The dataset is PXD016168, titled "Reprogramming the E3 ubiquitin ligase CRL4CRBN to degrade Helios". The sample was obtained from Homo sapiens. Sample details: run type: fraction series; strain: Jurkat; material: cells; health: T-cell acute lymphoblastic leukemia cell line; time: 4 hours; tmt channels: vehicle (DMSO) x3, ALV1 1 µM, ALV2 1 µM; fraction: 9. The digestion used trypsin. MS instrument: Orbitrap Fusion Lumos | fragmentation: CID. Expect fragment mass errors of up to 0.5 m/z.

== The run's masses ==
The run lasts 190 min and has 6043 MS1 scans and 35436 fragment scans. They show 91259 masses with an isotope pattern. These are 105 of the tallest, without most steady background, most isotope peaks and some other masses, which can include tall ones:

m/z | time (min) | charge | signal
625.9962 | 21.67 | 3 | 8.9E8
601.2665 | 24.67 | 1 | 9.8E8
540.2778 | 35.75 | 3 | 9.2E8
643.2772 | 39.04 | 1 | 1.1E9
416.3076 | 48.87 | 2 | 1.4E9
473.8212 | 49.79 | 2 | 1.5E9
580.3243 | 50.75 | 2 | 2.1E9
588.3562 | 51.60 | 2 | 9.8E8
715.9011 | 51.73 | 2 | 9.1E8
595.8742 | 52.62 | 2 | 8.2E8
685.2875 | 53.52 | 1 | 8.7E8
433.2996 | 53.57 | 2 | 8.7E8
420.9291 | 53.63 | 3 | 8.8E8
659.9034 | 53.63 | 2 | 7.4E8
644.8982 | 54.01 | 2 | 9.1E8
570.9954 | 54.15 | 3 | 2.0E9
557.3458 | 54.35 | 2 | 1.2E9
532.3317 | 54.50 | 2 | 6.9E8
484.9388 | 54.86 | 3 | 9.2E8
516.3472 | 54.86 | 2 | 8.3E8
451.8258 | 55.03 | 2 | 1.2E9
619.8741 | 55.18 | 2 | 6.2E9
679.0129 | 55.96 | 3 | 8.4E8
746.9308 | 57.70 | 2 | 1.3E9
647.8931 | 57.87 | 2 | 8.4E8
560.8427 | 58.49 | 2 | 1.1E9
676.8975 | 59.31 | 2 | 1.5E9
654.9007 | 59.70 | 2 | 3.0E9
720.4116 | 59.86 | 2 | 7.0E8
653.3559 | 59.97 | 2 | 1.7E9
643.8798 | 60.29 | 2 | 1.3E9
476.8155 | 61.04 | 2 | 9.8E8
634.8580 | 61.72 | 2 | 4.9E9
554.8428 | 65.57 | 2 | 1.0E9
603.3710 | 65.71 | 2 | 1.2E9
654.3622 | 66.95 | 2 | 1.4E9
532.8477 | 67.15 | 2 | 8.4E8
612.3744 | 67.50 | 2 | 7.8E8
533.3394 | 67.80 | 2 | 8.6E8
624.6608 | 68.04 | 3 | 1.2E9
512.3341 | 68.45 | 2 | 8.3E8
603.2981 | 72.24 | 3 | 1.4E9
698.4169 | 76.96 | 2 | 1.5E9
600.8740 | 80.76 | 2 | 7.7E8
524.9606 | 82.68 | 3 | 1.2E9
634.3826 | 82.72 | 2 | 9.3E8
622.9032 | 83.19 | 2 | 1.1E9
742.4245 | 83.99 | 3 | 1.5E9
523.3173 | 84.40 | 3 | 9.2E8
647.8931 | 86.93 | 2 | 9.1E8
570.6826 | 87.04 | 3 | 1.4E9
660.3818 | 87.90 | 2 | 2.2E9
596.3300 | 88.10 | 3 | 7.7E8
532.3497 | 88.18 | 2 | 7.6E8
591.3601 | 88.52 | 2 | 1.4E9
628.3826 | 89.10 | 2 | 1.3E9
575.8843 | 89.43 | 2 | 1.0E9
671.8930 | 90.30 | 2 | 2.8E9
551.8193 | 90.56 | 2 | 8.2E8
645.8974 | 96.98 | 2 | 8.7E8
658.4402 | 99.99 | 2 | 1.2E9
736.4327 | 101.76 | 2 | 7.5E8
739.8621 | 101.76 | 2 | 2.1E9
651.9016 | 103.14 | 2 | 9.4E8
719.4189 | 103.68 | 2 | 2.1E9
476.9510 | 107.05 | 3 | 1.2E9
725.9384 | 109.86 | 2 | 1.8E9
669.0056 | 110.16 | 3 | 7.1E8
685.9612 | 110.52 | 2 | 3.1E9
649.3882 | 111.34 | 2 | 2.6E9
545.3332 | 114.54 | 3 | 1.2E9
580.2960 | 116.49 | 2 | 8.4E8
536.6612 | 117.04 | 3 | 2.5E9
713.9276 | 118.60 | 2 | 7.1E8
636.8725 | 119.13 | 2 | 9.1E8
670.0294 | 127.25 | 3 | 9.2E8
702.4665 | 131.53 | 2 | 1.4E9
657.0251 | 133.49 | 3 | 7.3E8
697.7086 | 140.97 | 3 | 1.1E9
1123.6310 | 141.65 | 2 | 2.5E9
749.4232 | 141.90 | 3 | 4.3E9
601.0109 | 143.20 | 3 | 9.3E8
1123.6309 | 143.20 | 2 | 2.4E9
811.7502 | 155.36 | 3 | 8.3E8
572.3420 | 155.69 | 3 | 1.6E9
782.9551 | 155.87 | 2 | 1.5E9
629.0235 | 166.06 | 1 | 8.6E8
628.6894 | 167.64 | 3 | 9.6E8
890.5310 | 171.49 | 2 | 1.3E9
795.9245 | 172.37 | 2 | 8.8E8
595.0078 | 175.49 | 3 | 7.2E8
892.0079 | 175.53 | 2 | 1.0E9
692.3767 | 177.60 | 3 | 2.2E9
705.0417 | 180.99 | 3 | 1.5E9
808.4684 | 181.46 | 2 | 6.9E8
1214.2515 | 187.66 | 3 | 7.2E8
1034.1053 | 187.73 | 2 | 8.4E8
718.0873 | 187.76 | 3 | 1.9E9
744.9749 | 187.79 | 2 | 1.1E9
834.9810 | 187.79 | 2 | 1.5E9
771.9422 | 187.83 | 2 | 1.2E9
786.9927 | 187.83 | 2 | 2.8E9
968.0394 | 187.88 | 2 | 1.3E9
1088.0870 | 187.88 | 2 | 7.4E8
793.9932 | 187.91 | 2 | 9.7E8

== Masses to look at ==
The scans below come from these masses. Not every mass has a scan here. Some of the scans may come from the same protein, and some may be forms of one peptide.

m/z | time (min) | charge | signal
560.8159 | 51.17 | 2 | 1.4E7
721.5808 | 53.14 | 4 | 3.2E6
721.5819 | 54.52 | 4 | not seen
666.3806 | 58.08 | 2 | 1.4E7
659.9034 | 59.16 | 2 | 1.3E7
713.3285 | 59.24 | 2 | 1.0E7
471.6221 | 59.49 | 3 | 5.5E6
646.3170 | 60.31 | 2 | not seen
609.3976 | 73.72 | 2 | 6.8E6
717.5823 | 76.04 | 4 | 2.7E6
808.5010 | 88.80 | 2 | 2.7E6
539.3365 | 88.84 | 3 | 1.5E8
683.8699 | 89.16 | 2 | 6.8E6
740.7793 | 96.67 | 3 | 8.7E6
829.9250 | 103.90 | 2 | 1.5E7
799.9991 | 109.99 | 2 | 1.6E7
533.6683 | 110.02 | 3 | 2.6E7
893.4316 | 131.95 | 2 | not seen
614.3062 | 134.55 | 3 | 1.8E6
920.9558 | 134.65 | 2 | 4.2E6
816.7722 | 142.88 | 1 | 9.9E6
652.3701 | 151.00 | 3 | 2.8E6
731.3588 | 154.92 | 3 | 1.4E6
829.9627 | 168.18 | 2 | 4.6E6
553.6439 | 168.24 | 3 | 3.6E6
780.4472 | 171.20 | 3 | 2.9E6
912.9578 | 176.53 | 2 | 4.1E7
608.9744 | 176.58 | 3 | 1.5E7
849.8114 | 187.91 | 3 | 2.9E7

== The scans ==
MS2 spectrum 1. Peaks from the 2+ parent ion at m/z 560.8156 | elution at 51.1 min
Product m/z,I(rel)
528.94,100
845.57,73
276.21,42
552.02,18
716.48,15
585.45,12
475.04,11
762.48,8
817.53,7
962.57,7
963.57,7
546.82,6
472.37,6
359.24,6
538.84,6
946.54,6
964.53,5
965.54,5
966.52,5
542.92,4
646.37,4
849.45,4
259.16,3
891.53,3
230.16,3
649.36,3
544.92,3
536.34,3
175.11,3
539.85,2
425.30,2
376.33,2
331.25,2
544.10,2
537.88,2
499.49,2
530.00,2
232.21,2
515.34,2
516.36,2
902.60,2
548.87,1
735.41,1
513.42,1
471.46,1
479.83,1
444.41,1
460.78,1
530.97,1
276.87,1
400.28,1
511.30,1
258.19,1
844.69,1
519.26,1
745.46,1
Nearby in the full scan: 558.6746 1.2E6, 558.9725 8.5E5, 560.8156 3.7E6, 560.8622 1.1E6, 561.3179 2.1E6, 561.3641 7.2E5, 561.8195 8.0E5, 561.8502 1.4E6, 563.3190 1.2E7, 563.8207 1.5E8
Assignments: 845.57 = b5; 276.21 = y2; 552.02 = prec-H2O^2; 716.48 = b4; 585.45 = b3; 762.48 = y6; 817.53 = a5; 472.37 = b2; 359.24 = b1; 946.54 = b6; 259.16 = y2-NH3; 649.36 = y5; 536.34 = y4; 175.11 = y1; 331.25 = a1
Match: [+229.1629]-ELLMETR
Estimated confidence: 99%
Source protein: DNA excision repair protein ERCC-6-like (ERCC6L, Q2NKX8)

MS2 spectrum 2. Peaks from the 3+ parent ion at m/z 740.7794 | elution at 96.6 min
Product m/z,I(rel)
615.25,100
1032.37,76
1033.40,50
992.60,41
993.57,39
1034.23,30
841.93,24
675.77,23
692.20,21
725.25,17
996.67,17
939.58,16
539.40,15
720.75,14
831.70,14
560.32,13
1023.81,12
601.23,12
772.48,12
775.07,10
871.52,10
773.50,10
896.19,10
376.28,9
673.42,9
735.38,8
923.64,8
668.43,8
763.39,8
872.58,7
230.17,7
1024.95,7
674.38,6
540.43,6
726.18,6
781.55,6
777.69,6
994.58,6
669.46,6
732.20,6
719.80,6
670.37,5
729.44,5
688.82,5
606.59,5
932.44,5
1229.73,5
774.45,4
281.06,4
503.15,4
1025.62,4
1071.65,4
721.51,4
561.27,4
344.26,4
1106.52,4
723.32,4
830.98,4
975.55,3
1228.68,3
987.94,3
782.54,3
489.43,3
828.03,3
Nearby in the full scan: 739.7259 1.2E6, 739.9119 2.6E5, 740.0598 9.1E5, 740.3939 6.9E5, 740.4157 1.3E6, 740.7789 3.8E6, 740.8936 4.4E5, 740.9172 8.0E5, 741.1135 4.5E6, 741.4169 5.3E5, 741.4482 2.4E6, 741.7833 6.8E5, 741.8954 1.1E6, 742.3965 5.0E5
Assignments: 615.25 = b7^2; 992.60 = y6; 841.93 = b11^2; 675.77 = y7^2; 725.25 = y8^2; 539.40 = y2; 720.75 = b9^2; 560.32 = b3; 772.48 = b5; 871.52 = b6; 376.28 = y1; 673.42 = b4; 668.43 = y3; 763.39 = y4-H2O; 872.58 = b6 13C; 540.43 = y2 13C; 781.55 = y4; 561.27 = b3 13C; 344.26 = b1; 830.98 = y10^2; 975.55 = y6-NH3; 1228.68 = b7; 782.54 = y4 13C
Match: [+229.1629]-NSEIVVK[+229.1629]PNLEYK[+229.1629]
Estimated confidence: 99%
Source protein: Pseudouridylate synthase PUS7L (PUS7L, Q9H0K6)

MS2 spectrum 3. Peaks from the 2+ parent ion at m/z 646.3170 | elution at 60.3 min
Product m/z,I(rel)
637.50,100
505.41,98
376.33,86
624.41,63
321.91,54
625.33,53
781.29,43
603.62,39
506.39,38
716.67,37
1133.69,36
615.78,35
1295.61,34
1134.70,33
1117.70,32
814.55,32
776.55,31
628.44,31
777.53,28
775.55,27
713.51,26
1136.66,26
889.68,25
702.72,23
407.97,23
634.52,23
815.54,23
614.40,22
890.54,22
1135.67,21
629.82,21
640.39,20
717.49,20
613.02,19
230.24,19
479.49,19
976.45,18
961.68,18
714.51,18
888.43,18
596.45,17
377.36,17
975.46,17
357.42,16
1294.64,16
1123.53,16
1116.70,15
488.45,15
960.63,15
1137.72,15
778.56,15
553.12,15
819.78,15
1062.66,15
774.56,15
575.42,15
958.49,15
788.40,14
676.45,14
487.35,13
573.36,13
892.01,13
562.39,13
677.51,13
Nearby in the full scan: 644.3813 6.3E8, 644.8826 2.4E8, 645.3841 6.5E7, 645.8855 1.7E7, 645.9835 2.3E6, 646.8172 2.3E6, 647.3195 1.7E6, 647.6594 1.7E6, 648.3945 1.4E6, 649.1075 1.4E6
Assignments: no assignments
Match: unidentified

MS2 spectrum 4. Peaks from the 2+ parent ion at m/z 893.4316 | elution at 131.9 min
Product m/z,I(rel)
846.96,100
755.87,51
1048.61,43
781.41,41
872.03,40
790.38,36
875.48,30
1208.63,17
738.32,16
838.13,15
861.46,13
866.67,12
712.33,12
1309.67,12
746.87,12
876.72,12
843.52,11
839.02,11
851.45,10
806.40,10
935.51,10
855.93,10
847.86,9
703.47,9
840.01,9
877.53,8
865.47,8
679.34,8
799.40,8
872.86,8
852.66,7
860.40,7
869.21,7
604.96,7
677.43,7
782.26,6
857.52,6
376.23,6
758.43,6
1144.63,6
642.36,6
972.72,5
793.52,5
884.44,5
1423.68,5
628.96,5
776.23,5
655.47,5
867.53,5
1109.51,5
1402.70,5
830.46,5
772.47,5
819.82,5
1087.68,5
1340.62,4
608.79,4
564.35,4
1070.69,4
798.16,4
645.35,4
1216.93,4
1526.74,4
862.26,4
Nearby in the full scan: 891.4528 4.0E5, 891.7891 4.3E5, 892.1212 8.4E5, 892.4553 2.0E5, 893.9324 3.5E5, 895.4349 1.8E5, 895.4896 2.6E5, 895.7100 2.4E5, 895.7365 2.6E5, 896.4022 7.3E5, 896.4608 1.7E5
Assignments: 1048.61 = b8; 1208.63 = y11 or b9; 738.32 = y7; 1309.67 = b10; 851.45 = y8; 806.40 = b6; 935.51 = b7; 677.43 = b5; 884.44 = prec-H2O^2; 1423.68 = b11; 1109.51 = y10
Match: [+229.1629]-GFGSVEELC[+57.0215]TNSSLG
Estimated confidence: 90%
Source protein: DNA excision repair protein ERCC-6-like (ERCC6L, Q2NKX8)

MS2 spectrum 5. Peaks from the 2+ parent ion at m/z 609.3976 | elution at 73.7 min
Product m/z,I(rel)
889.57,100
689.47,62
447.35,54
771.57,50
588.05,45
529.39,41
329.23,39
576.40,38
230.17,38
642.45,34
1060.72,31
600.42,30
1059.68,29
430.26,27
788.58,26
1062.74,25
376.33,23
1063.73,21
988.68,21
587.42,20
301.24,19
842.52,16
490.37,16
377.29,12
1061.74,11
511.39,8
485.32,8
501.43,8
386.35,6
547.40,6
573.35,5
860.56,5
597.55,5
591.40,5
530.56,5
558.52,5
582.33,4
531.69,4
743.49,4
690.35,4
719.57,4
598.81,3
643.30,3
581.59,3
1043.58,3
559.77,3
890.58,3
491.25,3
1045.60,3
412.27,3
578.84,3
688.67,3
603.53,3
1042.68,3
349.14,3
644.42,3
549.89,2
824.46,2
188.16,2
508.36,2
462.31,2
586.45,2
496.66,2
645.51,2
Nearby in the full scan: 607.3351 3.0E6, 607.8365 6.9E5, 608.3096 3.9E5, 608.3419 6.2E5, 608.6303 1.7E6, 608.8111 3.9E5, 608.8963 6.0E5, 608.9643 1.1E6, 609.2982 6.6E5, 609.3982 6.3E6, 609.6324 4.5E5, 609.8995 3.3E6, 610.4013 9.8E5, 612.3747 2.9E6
Assignments: 889.57 = y6; 689.47 = y4; 447.35 = y2; 771.57 = b5; 529.39 = b3; 329.23 = b1; 576.40 = y3; 642.45 = b4; 600.42 = prec-H2O^2; 430.26 = b2; 788.58 = y5; 376.33 = y1; 301.24 = a1; 842.52 = b6; 511.39 = b3-H2O; 501.43 = a3; 530.56 = b3 13C; 743.49 = a5; 690.35 = y4 13C; 643.30 = b4 13C; 890.58 = y6 13C; 412.27 = b2-H2O; 824.46 = b6-H2O
Match: [+229.1629]-VTVLEAK[+229.1629]
Estimated confidence: 99%
Source protein: Lysine-specific histone demethylase 2 (KDM1B, Q8NB78)

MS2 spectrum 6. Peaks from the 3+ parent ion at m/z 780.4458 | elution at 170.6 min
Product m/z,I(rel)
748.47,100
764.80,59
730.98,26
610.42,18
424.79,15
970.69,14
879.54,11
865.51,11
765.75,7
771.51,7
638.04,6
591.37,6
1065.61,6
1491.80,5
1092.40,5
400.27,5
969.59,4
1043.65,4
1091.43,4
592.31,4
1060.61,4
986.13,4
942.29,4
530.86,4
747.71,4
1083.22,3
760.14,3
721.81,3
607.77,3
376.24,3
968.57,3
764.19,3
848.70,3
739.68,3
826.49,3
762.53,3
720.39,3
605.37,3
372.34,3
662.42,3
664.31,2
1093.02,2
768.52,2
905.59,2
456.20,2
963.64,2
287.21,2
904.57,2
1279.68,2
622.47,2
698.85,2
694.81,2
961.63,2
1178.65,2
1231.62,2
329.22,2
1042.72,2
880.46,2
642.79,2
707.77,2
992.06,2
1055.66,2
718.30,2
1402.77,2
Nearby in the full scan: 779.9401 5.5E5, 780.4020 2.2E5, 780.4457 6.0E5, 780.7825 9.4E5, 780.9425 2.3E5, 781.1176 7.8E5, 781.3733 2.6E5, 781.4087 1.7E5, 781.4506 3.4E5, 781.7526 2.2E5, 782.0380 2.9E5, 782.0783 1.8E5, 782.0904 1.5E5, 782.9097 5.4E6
Assignments: 730.98 = y13^2; 610.42 = b4; 424.79 = y7^2; 970.69 = y18^2; 879.54 = b7; 865.51 = y16^2; 638.04 = y11^2; 1065.61 = b9; 1491.80 = b13; 400.27 = b2; 1043.65 = y9-NH3; 1060.61 = y9; 986.13 = b17^2; 530.86 = y9^2; 1083.22 = b19^2; 848.70 = y7; 605.37 = y5-NH3; 372.34 = a2; 963.64 = y8; 287.21 = b1; 1279.68 = b11; 1178.65 = b10; 880.46 = b7 13C
Match: [+229.1629]-GLPLPGDGEITPDLLPRPPR
Estimated confidence: 99%
Source protein: Sphingosine kinase 2 (SPHK2, Q9NRA0)

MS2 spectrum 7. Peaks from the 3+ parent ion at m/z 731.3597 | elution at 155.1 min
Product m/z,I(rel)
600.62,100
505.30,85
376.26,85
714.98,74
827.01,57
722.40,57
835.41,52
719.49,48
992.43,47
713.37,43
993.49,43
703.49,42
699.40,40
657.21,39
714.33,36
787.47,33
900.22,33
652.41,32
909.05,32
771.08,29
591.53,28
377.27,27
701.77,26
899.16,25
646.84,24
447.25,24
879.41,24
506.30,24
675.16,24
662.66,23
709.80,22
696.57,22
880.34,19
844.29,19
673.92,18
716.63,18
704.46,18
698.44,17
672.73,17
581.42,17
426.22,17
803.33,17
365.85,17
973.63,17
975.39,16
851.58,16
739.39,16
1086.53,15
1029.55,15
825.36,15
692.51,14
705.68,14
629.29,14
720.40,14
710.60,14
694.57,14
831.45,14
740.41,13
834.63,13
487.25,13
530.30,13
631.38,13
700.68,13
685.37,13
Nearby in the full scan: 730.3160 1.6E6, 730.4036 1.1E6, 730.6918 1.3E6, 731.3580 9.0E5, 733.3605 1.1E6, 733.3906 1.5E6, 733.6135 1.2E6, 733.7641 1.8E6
Assignments: no assignments
Match: unknown

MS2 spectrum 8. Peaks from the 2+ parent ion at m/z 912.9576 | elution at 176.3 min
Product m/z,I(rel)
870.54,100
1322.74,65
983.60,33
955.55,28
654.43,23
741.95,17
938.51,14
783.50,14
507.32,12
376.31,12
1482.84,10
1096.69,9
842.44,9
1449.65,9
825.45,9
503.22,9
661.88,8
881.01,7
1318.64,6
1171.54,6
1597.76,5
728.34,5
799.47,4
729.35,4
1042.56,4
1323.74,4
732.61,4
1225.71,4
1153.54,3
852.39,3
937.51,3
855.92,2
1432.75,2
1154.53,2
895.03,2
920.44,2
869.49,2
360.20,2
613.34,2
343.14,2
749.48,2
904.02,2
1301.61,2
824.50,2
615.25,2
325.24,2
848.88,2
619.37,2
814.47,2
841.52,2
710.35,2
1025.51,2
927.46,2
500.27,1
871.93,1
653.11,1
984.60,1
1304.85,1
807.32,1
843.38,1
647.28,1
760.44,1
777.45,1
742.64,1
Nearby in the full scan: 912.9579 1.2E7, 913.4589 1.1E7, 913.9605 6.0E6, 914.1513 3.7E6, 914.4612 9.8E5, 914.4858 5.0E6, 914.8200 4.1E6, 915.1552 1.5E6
Assignments: 870.54 = y5; 1322.74 = y9; 983.60 = y6; 955.55 = b8; 654.43 = y3; 741.95 = y10^2; 938.51 = b8-NH3; 783.50 = y4; 507.32 = y2; 376.31 = y1; 1482.84 = y10; 1096.69 = y7; 842.44 = b7; 1449.65 = b12; 825.45 = b7-NH3; 503.22 = b4; 661.88 = y9^2; 1318.64 = b11; 1171.54 = b10; 1597.76 = y11; 799.47 = y11^2; 729.35 = b6; 1042.56 = b9; 1323.74 = y9 13C; 1225.71 = y8; 1153.54 = b10-H2O; 852.39 = y5-H2O; 937.51 = b8-H2O; 855.92 = y12^2; 1432.75 = b12-NH3; 325.24 = b3-H2O; 984.60 = y6 13C; 843.38 = b7 13C
Match: NLDC[+57.0215]PELISEFMK[+229.1629]
Estimated confidence: 99%
Source protein: Chromobox protein homolog 5 (CBX5, P45973)

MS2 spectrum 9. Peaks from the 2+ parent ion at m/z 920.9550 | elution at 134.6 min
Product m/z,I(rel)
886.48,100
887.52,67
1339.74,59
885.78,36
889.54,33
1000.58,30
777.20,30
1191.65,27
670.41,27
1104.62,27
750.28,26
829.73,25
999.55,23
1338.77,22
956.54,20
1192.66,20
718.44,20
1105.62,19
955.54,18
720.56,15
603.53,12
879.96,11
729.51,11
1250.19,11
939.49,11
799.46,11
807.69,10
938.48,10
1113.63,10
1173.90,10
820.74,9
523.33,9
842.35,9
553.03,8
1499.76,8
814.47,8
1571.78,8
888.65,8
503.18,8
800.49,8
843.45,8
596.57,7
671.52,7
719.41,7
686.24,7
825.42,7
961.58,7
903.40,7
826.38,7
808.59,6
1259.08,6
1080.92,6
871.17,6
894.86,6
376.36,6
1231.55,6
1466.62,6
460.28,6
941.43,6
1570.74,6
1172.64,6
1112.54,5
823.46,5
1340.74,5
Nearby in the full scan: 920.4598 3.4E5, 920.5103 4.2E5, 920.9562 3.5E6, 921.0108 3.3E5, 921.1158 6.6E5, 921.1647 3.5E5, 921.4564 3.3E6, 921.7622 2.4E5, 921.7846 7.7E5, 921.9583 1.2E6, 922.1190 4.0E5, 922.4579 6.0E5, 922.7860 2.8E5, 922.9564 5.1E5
Compared with scan 8, the neutral mass is about 15.99 Da heavier. The peaks in common include scan 8's b4, b7, b8 and y1. Shifted by that mass: that scan's y2 to 523.33, y3 to 670.41, y4 to 799.46, y5 to 886.48, y6 to 999.55.
Assignments: 886.48 = y5; 887.52 = y5 13C; 670.41 = y3; 999.55 = y6; 1338.77 = y9; 955.54 = b8; 799.46 = y4; 807.69 = y11^2; 938.48 = b8-NH3; 523.33 = y2; 842.35 = b7; 503.18 = b4; 671.52 = y3 13C; 825.42 = b7-NH3; 376.36 = y1; 1112.54 = y7
Match: NLDC[+57.0215]PELISEFM[+15.9949]K[+229.1629]
Estimated confidence: 99%
Source protein: Chromobox protein homolog 5 (CBX5, P45973)

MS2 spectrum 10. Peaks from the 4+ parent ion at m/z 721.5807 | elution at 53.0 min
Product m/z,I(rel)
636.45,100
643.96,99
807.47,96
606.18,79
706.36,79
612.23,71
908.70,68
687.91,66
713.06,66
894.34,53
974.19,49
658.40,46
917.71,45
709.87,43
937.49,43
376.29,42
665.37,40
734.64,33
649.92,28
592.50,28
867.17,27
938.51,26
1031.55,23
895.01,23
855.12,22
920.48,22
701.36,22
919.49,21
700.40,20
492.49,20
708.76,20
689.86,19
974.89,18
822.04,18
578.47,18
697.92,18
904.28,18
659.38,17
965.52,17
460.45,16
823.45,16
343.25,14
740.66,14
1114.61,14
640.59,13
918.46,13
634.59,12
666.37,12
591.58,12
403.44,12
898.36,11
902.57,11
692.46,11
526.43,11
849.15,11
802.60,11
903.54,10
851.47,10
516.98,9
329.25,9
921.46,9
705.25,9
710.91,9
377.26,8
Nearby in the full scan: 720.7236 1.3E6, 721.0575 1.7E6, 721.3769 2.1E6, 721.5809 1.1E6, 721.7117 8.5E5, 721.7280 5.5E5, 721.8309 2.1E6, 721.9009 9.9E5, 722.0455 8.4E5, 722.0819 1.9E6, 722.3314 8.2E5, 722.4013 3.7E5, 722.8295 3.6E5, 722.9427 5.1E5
Assignments: 636.45 = b8^2; 706.36 = y12^2; 612.23 = b14^3; 687.91 = b16^3; 974.19 = b15^2; 917.71 = b14^2; 937.49 = y8; 665.37 = y5; 867.17 = b13^2; 938.51 = y8 13C; 920.48 = y8-NH3; 919.49 = y8-H2O; 823.45 = y7; 666.37 = y5 13C; 802.60 = b12^2; 329.25 = b1; 921.46 = y8-NH3 13C
Match: [+229.1629]-VQHC[+57.0215]HYC[+57.0215]GGSGMETINTGPFVM[+15.9949]R
Estimated confidence: 99%
Source protein: DnaJ homolog subfamily A member 3, mitochondrial (DNAJA3, Q96EY1)

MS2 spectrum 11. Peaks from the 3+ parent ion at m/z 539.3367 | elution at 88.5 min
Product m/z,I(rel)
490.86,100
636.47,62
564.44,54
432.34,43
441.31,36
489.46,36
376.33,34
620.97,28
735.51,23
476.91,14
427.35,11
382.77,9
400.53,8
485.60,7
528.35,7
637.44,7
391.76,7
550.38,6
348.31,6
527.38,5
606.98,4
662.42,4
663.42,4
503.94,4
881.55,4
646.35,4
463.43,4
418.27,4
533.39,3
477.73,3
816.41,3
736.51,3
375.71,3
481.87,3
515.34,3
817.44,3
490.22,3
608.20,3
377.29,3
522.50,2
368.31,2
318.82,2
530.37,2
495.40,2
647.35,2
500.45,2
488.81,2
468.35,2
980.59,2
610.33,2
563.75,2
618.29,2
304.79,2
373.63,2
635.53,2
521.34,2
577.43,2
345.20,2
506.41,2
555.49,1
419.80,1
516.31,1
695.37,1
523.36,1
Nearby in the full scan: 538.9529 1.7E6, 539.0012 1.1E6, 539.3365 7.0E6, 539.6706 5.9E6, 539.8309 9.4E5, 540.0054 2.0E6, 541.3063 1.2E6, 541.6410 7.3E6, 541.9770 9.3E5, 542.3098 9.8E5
Assignments: 490.86 = b7^2; 636.47 = y3; 564.44 = b8^2; 432.34 = b6-H2O^2; 441.31 = b6^2; 489.46 = y2; 376.33 = y1; 620.97 = b9^2 or y9-H2O^2; 735.51 = y4; 382.77 = b5-H2O^2; 637.44 = y3 13C; 391.76 = b5^2; 881.55 = b6; 736.51 = y4 13C; 377.29 = y1 13C; 368.31 = y4^2; 495.40 = b2; 980.59 = b7
Match: [+229.1629]-QHLSSVVFIK[+229.1629]
Estimated confidence: 99%
Source protein: Eukaryotic translation elongation factor 1 epsilon-1 (EEF1E1, O43324)

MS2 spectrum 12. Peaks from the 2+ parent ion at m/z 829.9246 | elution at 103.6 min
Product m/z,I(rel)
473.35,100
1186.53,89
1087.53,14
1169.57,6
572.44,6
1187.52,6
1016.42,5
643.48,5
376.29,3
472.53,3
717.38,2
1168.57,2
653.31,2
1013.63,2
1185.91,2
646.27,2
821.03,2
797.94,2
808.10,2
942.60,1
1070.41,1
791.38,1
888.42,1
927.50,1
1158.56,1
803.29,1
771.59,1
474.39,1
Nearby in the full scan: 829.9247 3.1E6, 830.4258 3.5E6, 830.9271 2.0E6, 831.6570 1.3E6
Assignments: no assignments
Match: no confident match

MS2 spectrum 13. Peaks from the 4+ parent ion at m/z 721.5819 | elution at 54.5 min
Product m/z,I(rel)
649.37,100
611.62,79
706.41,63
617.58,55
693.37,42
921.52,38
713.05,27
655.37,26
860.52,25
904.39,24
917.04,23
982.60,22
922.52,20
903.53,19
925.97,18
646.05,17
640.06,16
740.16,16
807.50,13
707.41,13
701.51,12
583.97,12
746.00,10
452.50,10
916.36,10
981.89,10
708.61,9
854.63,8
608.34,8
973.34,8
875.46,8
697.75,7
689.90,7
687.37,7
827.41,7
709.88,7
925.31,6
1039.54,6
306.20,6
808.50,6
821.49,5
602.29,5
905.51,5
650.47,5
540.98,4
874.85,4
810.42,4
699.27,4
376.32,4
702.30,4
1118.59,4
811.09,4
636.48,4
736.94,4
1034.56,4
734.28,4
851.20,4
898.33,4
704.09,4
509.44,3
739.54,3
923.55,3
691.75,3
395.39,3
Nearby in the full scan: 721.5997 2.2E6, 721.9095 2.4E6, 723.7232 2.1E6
Assignments: 649.37 = y5; 706.41 = y6; 617.58 = b14^3; 693.37 = b16^3; 921.52 = y8; 655.37 = b15^3; 904.39 = y8-NH3; 922.52 = y8 13C; 903.53 = y8-H2O; 807.50 = y7; 707.41 = y6 13C; 583.97 = b13^3; 746.00 = b18^3; 916.36 = b14-H2O^2; 981.89 = b15^2; 306.20 = y2; 808.50 = y7 13C; 905.51 = y8-NH3 13C; 650.47 = y5 13C; 874.85 = b13^2; 810.42 = b12^2; 736.94 = b11^2; 1034.56 = y9
Match: [+229.1629]-VQHC[+57.0215]HYC[+57.0215]GGSGM[+15.9949]ETINTGPFVMR
Estimated confidence: 99%
Source protein: DnaJ homolog subfamily A member 3, mitochondrial (DNAJA3, Q96EY1)

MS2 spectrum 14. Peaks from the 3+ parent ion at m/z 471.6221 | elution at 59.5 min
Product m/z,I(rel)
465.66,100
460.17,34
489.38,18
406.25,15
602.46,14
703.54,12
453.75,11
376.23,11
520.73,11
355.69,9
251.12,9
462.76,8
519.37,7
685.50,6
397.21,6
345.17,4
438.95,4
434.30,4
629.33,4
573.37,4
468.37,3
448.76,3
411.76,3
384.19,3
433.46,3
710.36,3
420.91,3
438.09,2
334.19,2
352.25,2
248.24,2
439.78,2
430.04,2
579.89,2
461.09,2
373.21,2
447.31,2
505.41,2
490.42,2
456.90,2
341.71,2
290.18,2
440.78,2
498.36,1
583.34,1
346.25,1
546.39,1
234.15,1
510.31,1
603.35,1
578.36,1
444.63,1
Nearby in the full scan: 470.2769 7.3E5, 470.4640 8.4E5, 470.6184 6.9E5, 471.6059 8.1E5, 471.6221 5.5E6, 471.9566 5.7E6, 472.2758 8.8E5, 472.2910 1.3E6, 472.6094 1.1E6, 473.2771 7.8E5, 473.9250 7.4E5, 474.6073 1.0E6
Assignments: 465.66 = prec-H2O^3; 460.17 = b2; 489.38 = y2; 406.25 = b5^2; 602.46 = y3; 703.54 = y4; 453.75 = b6-H2O^2; 376.23 = y1; 355.69 = b4^2; 462.76 = b6^2; 519.37 = b7^2; 685.50 = y4-H2O; 345.17 = b1; 573.37 = b3; 468.37 = y6-H2O^2; 710.36 = b4; 420.91 = y5^2; 352.25 = y4^2; 461.09 = b2 13C; 490.42 = y2 13C; 603.35 = y3 13C
Match: [+229.1629]-N[+0.9840]DIHTLLK[+229.1629]
Estimated confidence: 99%
Source protein: Eukaryotic translation elongation factor 1 epsilon-1 (EEF1E1, O43324)

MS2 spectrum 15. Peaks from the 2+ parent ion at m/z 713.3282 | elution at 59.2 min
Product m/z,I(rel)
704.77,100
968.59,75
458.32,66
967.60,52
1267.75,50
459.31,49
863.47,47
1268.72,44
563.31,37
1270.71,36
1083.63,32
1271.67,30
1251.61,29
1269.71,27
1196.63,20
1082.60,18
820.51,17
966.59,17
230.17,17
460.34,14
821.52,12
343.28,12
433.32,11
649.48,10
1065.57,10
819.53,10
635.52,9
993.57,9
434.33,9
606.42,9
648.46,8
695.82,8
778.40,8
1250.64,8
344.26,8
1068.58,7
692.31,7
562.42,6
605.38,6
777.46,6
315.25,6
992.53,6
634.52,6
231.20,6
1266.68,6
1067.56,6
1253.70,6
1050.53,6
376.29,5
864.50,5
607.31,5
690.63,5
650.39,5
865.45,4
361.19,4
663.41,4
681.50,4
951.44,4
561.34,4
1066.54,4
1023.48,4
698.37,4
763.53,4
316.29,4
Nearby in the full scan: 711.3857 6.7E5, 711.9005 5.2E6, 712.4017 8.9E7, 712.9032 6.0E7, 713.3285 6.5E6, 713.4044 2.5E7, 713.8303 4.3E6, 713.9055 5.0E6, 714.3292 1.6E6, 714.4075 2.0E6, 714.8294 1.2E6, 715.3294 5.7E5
Assignments: 704.77 = prec-H2O^2; 458.32 = b2-NH3; 863.47 = b5; 563.31 = y4; 1251.61 = b8; 1065.57 = y8; 635.52 = b3; 864.50 = b5 13C; 361.19 = b1; 951.44 = y7; 1066.54 = y8 13C; 1023.48 = b6
Match: [+229.1629]-MNC[+57.0215]LDC[+57.0215]LDR
Estimated confidence: 98%
Source protein: Synaptojanin-2 (SYNJ2, O15056)

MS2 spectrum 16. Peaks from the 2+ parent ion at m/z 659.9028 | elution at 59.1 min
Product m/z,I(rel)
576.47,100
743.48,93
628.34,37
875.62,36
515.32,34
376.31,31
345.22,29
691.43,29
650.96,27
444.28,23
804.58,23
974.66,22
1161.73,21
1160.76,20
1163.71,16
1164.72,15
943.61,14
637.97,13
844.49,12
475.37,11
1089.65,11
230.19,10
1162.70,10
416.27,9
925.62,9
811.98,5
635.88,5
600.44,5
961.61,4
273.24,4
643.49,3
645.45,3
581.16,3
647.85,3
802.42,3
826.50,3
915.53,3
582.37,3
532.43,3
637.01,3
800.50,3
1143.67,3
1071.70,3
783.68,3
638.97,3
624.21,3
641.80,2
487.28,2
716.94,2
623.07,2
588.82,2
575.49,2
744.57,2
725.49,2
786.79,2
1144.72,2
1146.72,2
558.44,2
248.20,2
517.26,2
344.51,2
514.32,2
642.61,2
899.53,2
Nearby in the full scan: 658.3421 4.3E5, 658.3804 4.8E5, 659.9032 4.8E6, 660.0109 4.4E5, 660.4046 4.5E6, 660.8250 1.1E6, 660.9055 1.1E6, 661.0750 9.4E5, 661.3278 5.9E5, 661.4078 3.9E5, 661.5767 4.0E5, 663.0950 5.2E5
Assignments: 576.47 = y3; 743.48 = b5; 628.34 = b4; 875.62 = y6; 515.32 = b3; 376.31 = y1; 345.22 = b1; 691.43 = y4; 650.96 = prec-H2O^2; 444.28 = b2; 804.58 = y5; 974.66 = y7; 943.61 = b7; 844.49 = b6; 475.37 = y2; 416.27 = a2; 925.62 = b7-H2O; 600.44 = a4; 826.50 = b6-H2O; 915.53 = a7; 487.28 = a3; 744.57 = b5 13C; 725.49 = b5-H2O; 558.44 = y3-H2O
Match: [+229.1629]-DVAIDTVK[+229.1629]
Estimated confidence: 99%
Source protein: Synaptojanin-2 (SYNJ2, O15056)

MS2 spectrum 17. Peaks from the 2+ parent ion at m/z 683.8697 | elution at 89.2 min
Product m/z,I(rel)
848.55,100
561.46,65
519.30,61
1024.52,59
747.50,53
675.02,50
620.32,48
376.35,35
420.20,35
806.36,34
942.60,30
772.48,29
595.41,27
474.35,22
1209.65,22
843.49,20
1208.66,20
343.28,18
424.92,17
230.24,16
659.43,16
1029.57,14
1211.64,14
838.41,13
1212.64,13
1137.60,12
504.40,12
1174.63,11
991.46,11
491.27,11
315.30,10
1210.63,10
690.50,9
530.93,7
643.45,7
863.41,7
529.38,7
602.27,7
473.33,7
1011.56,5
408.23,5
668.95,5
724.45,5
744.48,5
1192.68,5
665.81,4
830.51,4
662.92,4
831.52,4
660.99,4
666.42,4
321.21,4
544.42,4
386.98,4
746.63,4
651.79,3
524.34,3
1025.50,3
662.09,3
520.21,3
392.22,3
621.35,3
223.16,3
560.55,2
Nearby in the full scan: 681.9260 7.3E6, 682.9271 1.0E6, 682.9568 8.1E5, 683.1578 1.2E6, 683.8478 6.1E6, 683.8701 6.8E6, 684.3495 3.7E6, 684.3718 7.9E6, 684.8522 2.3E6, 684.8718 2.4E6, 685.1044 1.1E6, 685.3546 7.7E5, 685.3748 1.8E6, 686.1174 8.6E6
Assignments: 1024.52 = y8; 675.02 = prec-H2O^2; 420.20 = y7^2; 942.60 = b6; 772.48 = b4; 595.41 = y5; 843.49 = b5; 343.28 = b1; 1029.57 = b7; 838.41 = y7; 1174.63 = b8-H2O; 315.30 = a1; 643.45 = b3; 529.38 = b2; 1011.56 = b7-H2O; 408.23 = y3-NH3; 724.45 = y6; 744.48 = a4; 1192.68 = b8; 321.21 = y2-NH3; 524.34 = y4; 1025.50 = y8 13C
Match: [+229.1629]-IWNEAVSYR
Estimated confidence: 99%
Source protein: Pseudouridylate synthase PUS7L (PUS7L, Q9H0K6)

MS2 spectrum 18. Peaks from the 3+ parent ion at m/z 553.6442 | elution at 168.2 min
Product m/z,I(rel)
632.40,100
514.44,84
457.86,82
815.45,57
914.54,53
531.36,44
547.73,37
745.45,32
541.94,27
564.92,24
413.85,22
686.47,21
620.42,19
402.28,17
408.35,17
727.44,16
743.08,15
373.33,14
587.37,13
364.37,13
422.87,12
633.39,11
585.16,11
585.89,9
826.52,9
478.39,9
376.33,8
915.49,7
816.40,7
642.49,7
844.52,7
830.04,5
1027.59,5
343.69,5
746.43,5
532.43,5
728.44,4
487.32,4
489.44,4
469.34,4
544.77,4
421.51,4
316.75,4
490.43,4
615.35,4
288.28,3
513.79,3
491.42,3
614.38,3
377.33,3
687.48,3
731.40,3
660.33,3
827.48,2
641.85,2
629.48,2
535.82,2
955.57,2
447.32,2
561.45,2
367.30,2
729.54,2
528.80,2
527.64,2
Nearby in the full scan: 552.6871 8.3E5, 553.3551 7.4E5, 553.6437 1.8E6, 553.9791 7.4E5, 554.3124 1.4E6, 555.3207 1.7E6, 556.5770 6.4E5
Assignments: 632.40 = y5; 514.44 = b7^2; 457.86 = b6^2; 815.45 = b5; 914.54 = b6; 531.36 = y4; 547.73 = prec-H2O^3; 745.45 = y6; 564.92 = b8^2; 413.85 = y7-H2O^2; 686.47 = b4; 620.42 = b9-H2O^2; 402.28 = y3; 408.35 = b5^2; 727.44 = y6-H2O; 743.08 = b11^2; 373.33 = y6^2; 587.37 = b3; 364.37 = y6-H2O^2; 422.87 = y7^2; 633.39 = y5 13C; 826.52 = y7-H2O; 478.39 = y8-H2O^2; 915.49 = b6 13C; 816.40 = b5 13C; 844.52 = y7; 1027.59 = b7; 746.43 = y6 13C; 532.43 = y4 13C; 487.32 = y8^2; 316.75 = y5^2; 615.35 = y5-NH3; 288.28 = y2; 614.38 = y5-H2O; 687.48 = b4 13C; 629.48 = b9^2
Match: [+229.1629]-LDEVEVLTENLR
Estimated confidence: 99%
Source protein: Rabenosyn-5 (RBSN, Q9H1K0)

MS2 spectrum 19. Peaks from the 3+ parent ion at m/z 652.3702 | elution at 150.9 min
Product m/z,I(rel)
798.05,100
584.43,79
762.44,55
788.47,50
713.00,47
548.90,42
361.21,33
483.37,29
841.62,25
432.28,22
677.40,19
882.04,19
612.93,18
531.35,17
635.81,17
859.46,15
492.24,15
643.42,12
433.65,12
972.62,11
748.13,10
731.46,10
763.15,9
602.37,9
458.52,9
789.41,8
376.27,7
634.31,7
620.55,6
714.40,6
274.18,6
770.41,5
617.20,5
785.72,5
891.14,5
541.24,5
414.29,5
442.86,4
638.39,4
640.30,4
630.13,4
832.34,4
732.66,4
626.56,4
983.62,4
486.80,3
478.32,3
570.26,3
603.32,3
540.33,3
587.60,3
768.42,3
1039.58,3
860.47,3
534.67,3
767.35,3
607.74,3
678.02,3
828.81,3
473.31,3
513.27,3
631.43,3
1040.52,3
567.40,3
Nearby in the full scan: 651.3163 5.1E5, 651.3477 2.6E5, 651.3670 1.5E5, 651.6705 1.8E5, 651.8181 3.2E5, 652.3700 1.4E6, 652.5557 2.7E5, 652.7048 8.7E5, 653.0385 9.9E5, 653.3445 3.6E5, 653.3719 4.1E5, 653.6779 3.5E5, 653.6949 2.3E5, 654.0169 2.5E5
Assignments: 798.05 = b14^2; 584.43 = b9^2; 762.44 = b13^2; 788.47 = y8; 713.00 = b12^2; 548.90 = b8^2; 361.21 = y3; 841.62 = b15^2; 432.28 = y4; 677.40 = b11^2; 882.04 = b16-H2O^2; 612.93 = b10^2; 531.35 = y5; 859.46 = y9; 492.24 = b7^2; 972.62 = y10; 731.46 = y7; 602.37 = y6; 789.41 = y8 13C; 714.40 = y7-NH3; 274.18 = y2; 770.41 = y8-H2O; 891.14 = b16^2; 414.29 = y4-H2O; 983.62 = b7; 486.80 = y10^2; 603.32 = y6 13C; 860.47 = y9 13C
Match: [+229.1629]-HSVLMSVIAGEAVASVR
Estimated confidence: 99%
Source protein: Lysine-specific histone demethylase 2 (KDM1B, Q8NB78)

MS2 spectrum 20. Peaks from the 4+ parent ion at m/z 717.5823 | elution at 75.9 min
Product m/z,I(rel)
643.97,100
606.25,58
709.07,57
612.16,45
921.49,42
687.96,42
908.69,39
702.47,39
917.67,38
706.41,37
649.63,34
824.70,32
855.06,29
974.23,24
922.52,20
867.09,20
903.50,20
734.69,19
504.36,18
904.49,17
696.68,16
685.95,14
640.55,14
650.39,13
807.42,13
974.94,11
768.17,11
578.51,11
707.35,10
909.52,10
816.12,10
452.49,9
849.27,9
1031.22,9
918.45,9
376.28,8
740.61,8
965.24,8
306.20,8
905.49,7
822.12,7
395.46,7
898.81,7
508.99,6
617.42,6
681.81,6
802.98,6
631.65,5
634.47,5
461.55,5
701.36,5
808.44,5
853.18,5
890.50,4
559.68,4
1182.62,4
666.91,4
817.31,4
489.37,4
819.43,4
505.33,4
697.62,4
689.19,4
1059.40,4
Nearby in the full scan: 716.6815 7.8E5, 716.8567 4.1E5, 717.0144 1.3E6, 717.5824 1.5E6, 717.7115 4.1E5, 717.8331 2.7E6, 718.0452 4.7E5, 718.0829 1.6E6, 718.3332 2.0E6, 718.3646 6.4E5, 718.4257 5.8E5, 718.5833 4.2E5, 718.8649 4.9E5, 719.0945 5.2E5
Relative to scan 10, this peptide measures about 15.99 Da lighter. Recurring here: that scan's b13^2, b14^2, b14^3, b15^2 and b16^3. Moved by the same mass: scan 10's y7 to 807.42, y8 to 921.49.
Assignments: 612.16 = b14^3; 921.49 = y8; 687.96 = b16^3; 908.69 = b14-H2O^2; 917.67 = b14^2; 706.41 = y6; 649.63 = y5 or b15^3; 855.06 = b21^3; 974.23 = b15^2; 922.52 = y8 13C; 867.09 = b13^2; 903.50 = y8-H2O; 807.42 = y7; 578.51 = b13^3; 707.35 = y6 13C; 1031.22 = b16^2; 306.20 = y2; 808.44 = y7 13C
Match: [+229.1629]-VQHC[+57.0215]HYC[+57.0215]GGSGMETINTGPFVMR
Estimated confidence: 90%
Source protein: DnaJ homolog subfamily A member 3, mitochondrial (DNAJA3, Q96EY1)

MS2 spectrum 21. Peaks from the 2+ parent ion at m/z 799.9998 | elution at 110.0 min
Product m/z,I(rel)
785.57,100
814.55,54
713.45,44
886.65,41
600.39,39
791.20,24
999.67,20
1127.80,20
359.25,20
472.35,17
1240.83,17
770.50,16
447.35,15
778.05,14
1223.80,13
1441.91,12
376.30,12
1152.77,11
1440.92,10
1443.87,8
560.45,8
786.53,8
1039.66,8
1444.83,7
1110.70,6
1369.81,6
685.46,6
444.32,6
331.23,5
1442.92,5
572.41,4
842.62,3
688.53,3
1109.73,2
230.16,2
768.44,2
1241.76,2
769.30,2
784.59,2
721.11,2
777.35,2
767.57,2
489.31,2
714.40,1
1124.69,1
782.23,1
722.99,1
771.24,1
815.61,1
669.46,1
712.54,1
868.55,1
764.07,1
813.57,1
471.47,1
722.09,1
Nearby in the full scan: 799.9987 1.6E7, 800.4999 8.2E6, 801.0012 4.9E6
Assignments: 785.57 = y5; 814.55 = b5; 713.45 = b4; 886.65 = y6; 600.39 = b3; 791.20 = prec-H2O^2; 999.67 = y7; 1127.80 = y8; 359.25 = b1; 472.35 = b2; 1240.83 = y9; 447.35 = y2; 1223.80 = b9; 376.30 = y1; 1152.77 = b8; 560.45 = y3; 1039.66 = b7; 1110.70 = y8-NH3; 685.46 = a4; 444.32 = a2; 331.23 = a1; 572.41 = a3; 688.53 = y4; 1109.73 = y8-H2O; 1241.76 = y9 13C; 714.40 = b4 13C; 815.61 = b5 13C; 868.55 = y6-H2O
Match: [+229.1629]-EIQLTPQIAK[+229.1629]
Estimated confidence: 99%
Source protein: Lysine-specific histone demethylase 2 (KDM1B, Q8NB78)

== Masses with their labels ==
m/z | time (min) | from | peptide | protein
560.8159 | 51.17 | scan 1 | [+229.1629]-ELLMETR | ERCC6L
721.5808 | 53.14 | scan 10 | [+229.1629]-VQHC[+57.0215]HYC[+57.0215]GGSGMETINTGPFVM[+15.9949]R | DNAJA3
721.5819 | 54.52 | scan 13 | [+229.1629]-VQHC[+57.0215]HYC[+57.0215]GGSGM[+15.9949]ETINTGPFVMR | DNAJA3
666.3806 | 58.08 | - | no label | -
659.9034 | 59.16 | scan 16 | [+229.1629]-DVAIDTVK[+229.1629] | SYNJ2
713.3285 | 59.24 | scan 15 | [+229.1629]-MNC[+57.0215]LDC[+57.0215]LDR | SYNJ2
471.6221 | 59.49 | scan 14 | [+229.1629]-N[+0.9840]DIHTLLK[+229.1629] | EEF1E1
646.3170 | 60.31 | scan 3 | no label | -
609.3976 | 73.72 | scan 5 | [+229.1629]-VTVLEAK[+229.1629] | KDM1B
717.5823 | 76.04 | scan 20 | [+229.1629]-VQHC[+57.0215]HYC[+57.0215]GGSGMETINTGPFVMR | DNAJA3
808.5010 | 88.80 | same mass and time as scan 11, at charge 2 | [+229.1629]-QHLSSVVFIK[+229.1629] | EEF1E1
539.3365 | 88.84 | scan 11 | [+229.1629]-QHLSSVVFIK[+229.1629] | EEF1E1
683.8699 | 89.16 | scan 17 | [+229.1629]-IWNEAVSYR | PUS7L
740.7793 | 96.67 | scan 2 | [+229.1629]-NSEIVVK[+229.1629]PNLEYK[+229.1629] | PUS7L
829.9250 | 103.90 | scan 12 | no label | -
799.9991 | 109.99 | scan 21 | [+229.1629]-EIQLTPQIAK[+229.1629] | KDM1B
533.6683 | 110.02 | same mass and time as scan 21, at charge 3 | [+229.1629]-EIQLTPQIAK[+229.1629] | KDM1B
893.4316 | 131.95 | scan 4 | [+229.1629]-GFGSVEELC[+57.0215]TNSSLG | ERCC6L
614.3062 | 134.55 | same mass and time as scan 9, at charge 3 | NLDC[+57.0215]PELISEFM[+15.9949]K[+229.1629] | CBX5
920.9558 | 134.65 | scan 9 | NLDC[+57.0215]PELISEFM[+15.9949]K[+229.1629] | CBX5
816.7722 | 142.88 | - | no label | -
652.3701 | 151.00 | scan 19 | [+229.1629]-HSVLMSVIAGEAVASVR | KDM1B
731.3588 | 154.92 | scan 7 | no label | -
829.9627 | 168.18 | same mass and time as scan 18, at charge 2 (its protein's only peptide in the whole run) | [+229.1629]-LDEVEVLTENLR | RBSN (rests on one peptide)
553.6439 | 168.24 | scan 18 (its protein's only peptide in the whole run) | [+229.1629]-LDEVEVLTENLR | RBSN (rests on one peptide)
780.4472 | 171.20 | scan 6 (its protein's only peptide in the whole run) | [+229.1629]-GLPLPGDGEITPDLLPRPPR | SPHK2 (rests on one peptide)
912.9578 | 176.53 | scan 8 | NLDC[+57.0215]PELISEFMK[+229.1629] | CBX5
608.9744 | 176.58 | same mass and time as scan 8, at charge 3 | NLDC[+57.0215]PELISEFMK[+229.1629] | CBX5
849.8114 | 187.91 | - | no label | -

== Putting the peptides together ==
- Scans 1 and 4: 2 peptides of DNA excision repair protein ERCC-6-like (ERCC6L, Q2NKX8). These scans cover residues 392-398 and 817-831 of its 1250 residues.
- Scans 2 and 17: 2 peptides of Pseudouridylate synthase PUS7L (PUS7L, Q9H0K6). These scans cover residues 192-204 and 538-546 of its 701 residues.
- Scans 5, 19 and 21: 3 peptides of Lysine-specific histone demethylase 2 (KDM1B, Q8NB78). These scans cover residues 156-165, 408-414 and 706-722 of its 822 residues.
- Scans 11 and 14: 2 peptides of Eukaryotic translation elongation factor 1 epsilon-1 (EEF1E1, O43324). These scans cover residues 89-96 and 157-166 of its 174 residues.
- Scans 15 and 16: 2 peptides of Synaptojanin-2 (SYNJ2, O15056). These scans cover residues 384-392 and 648-655 of its 1496 residues.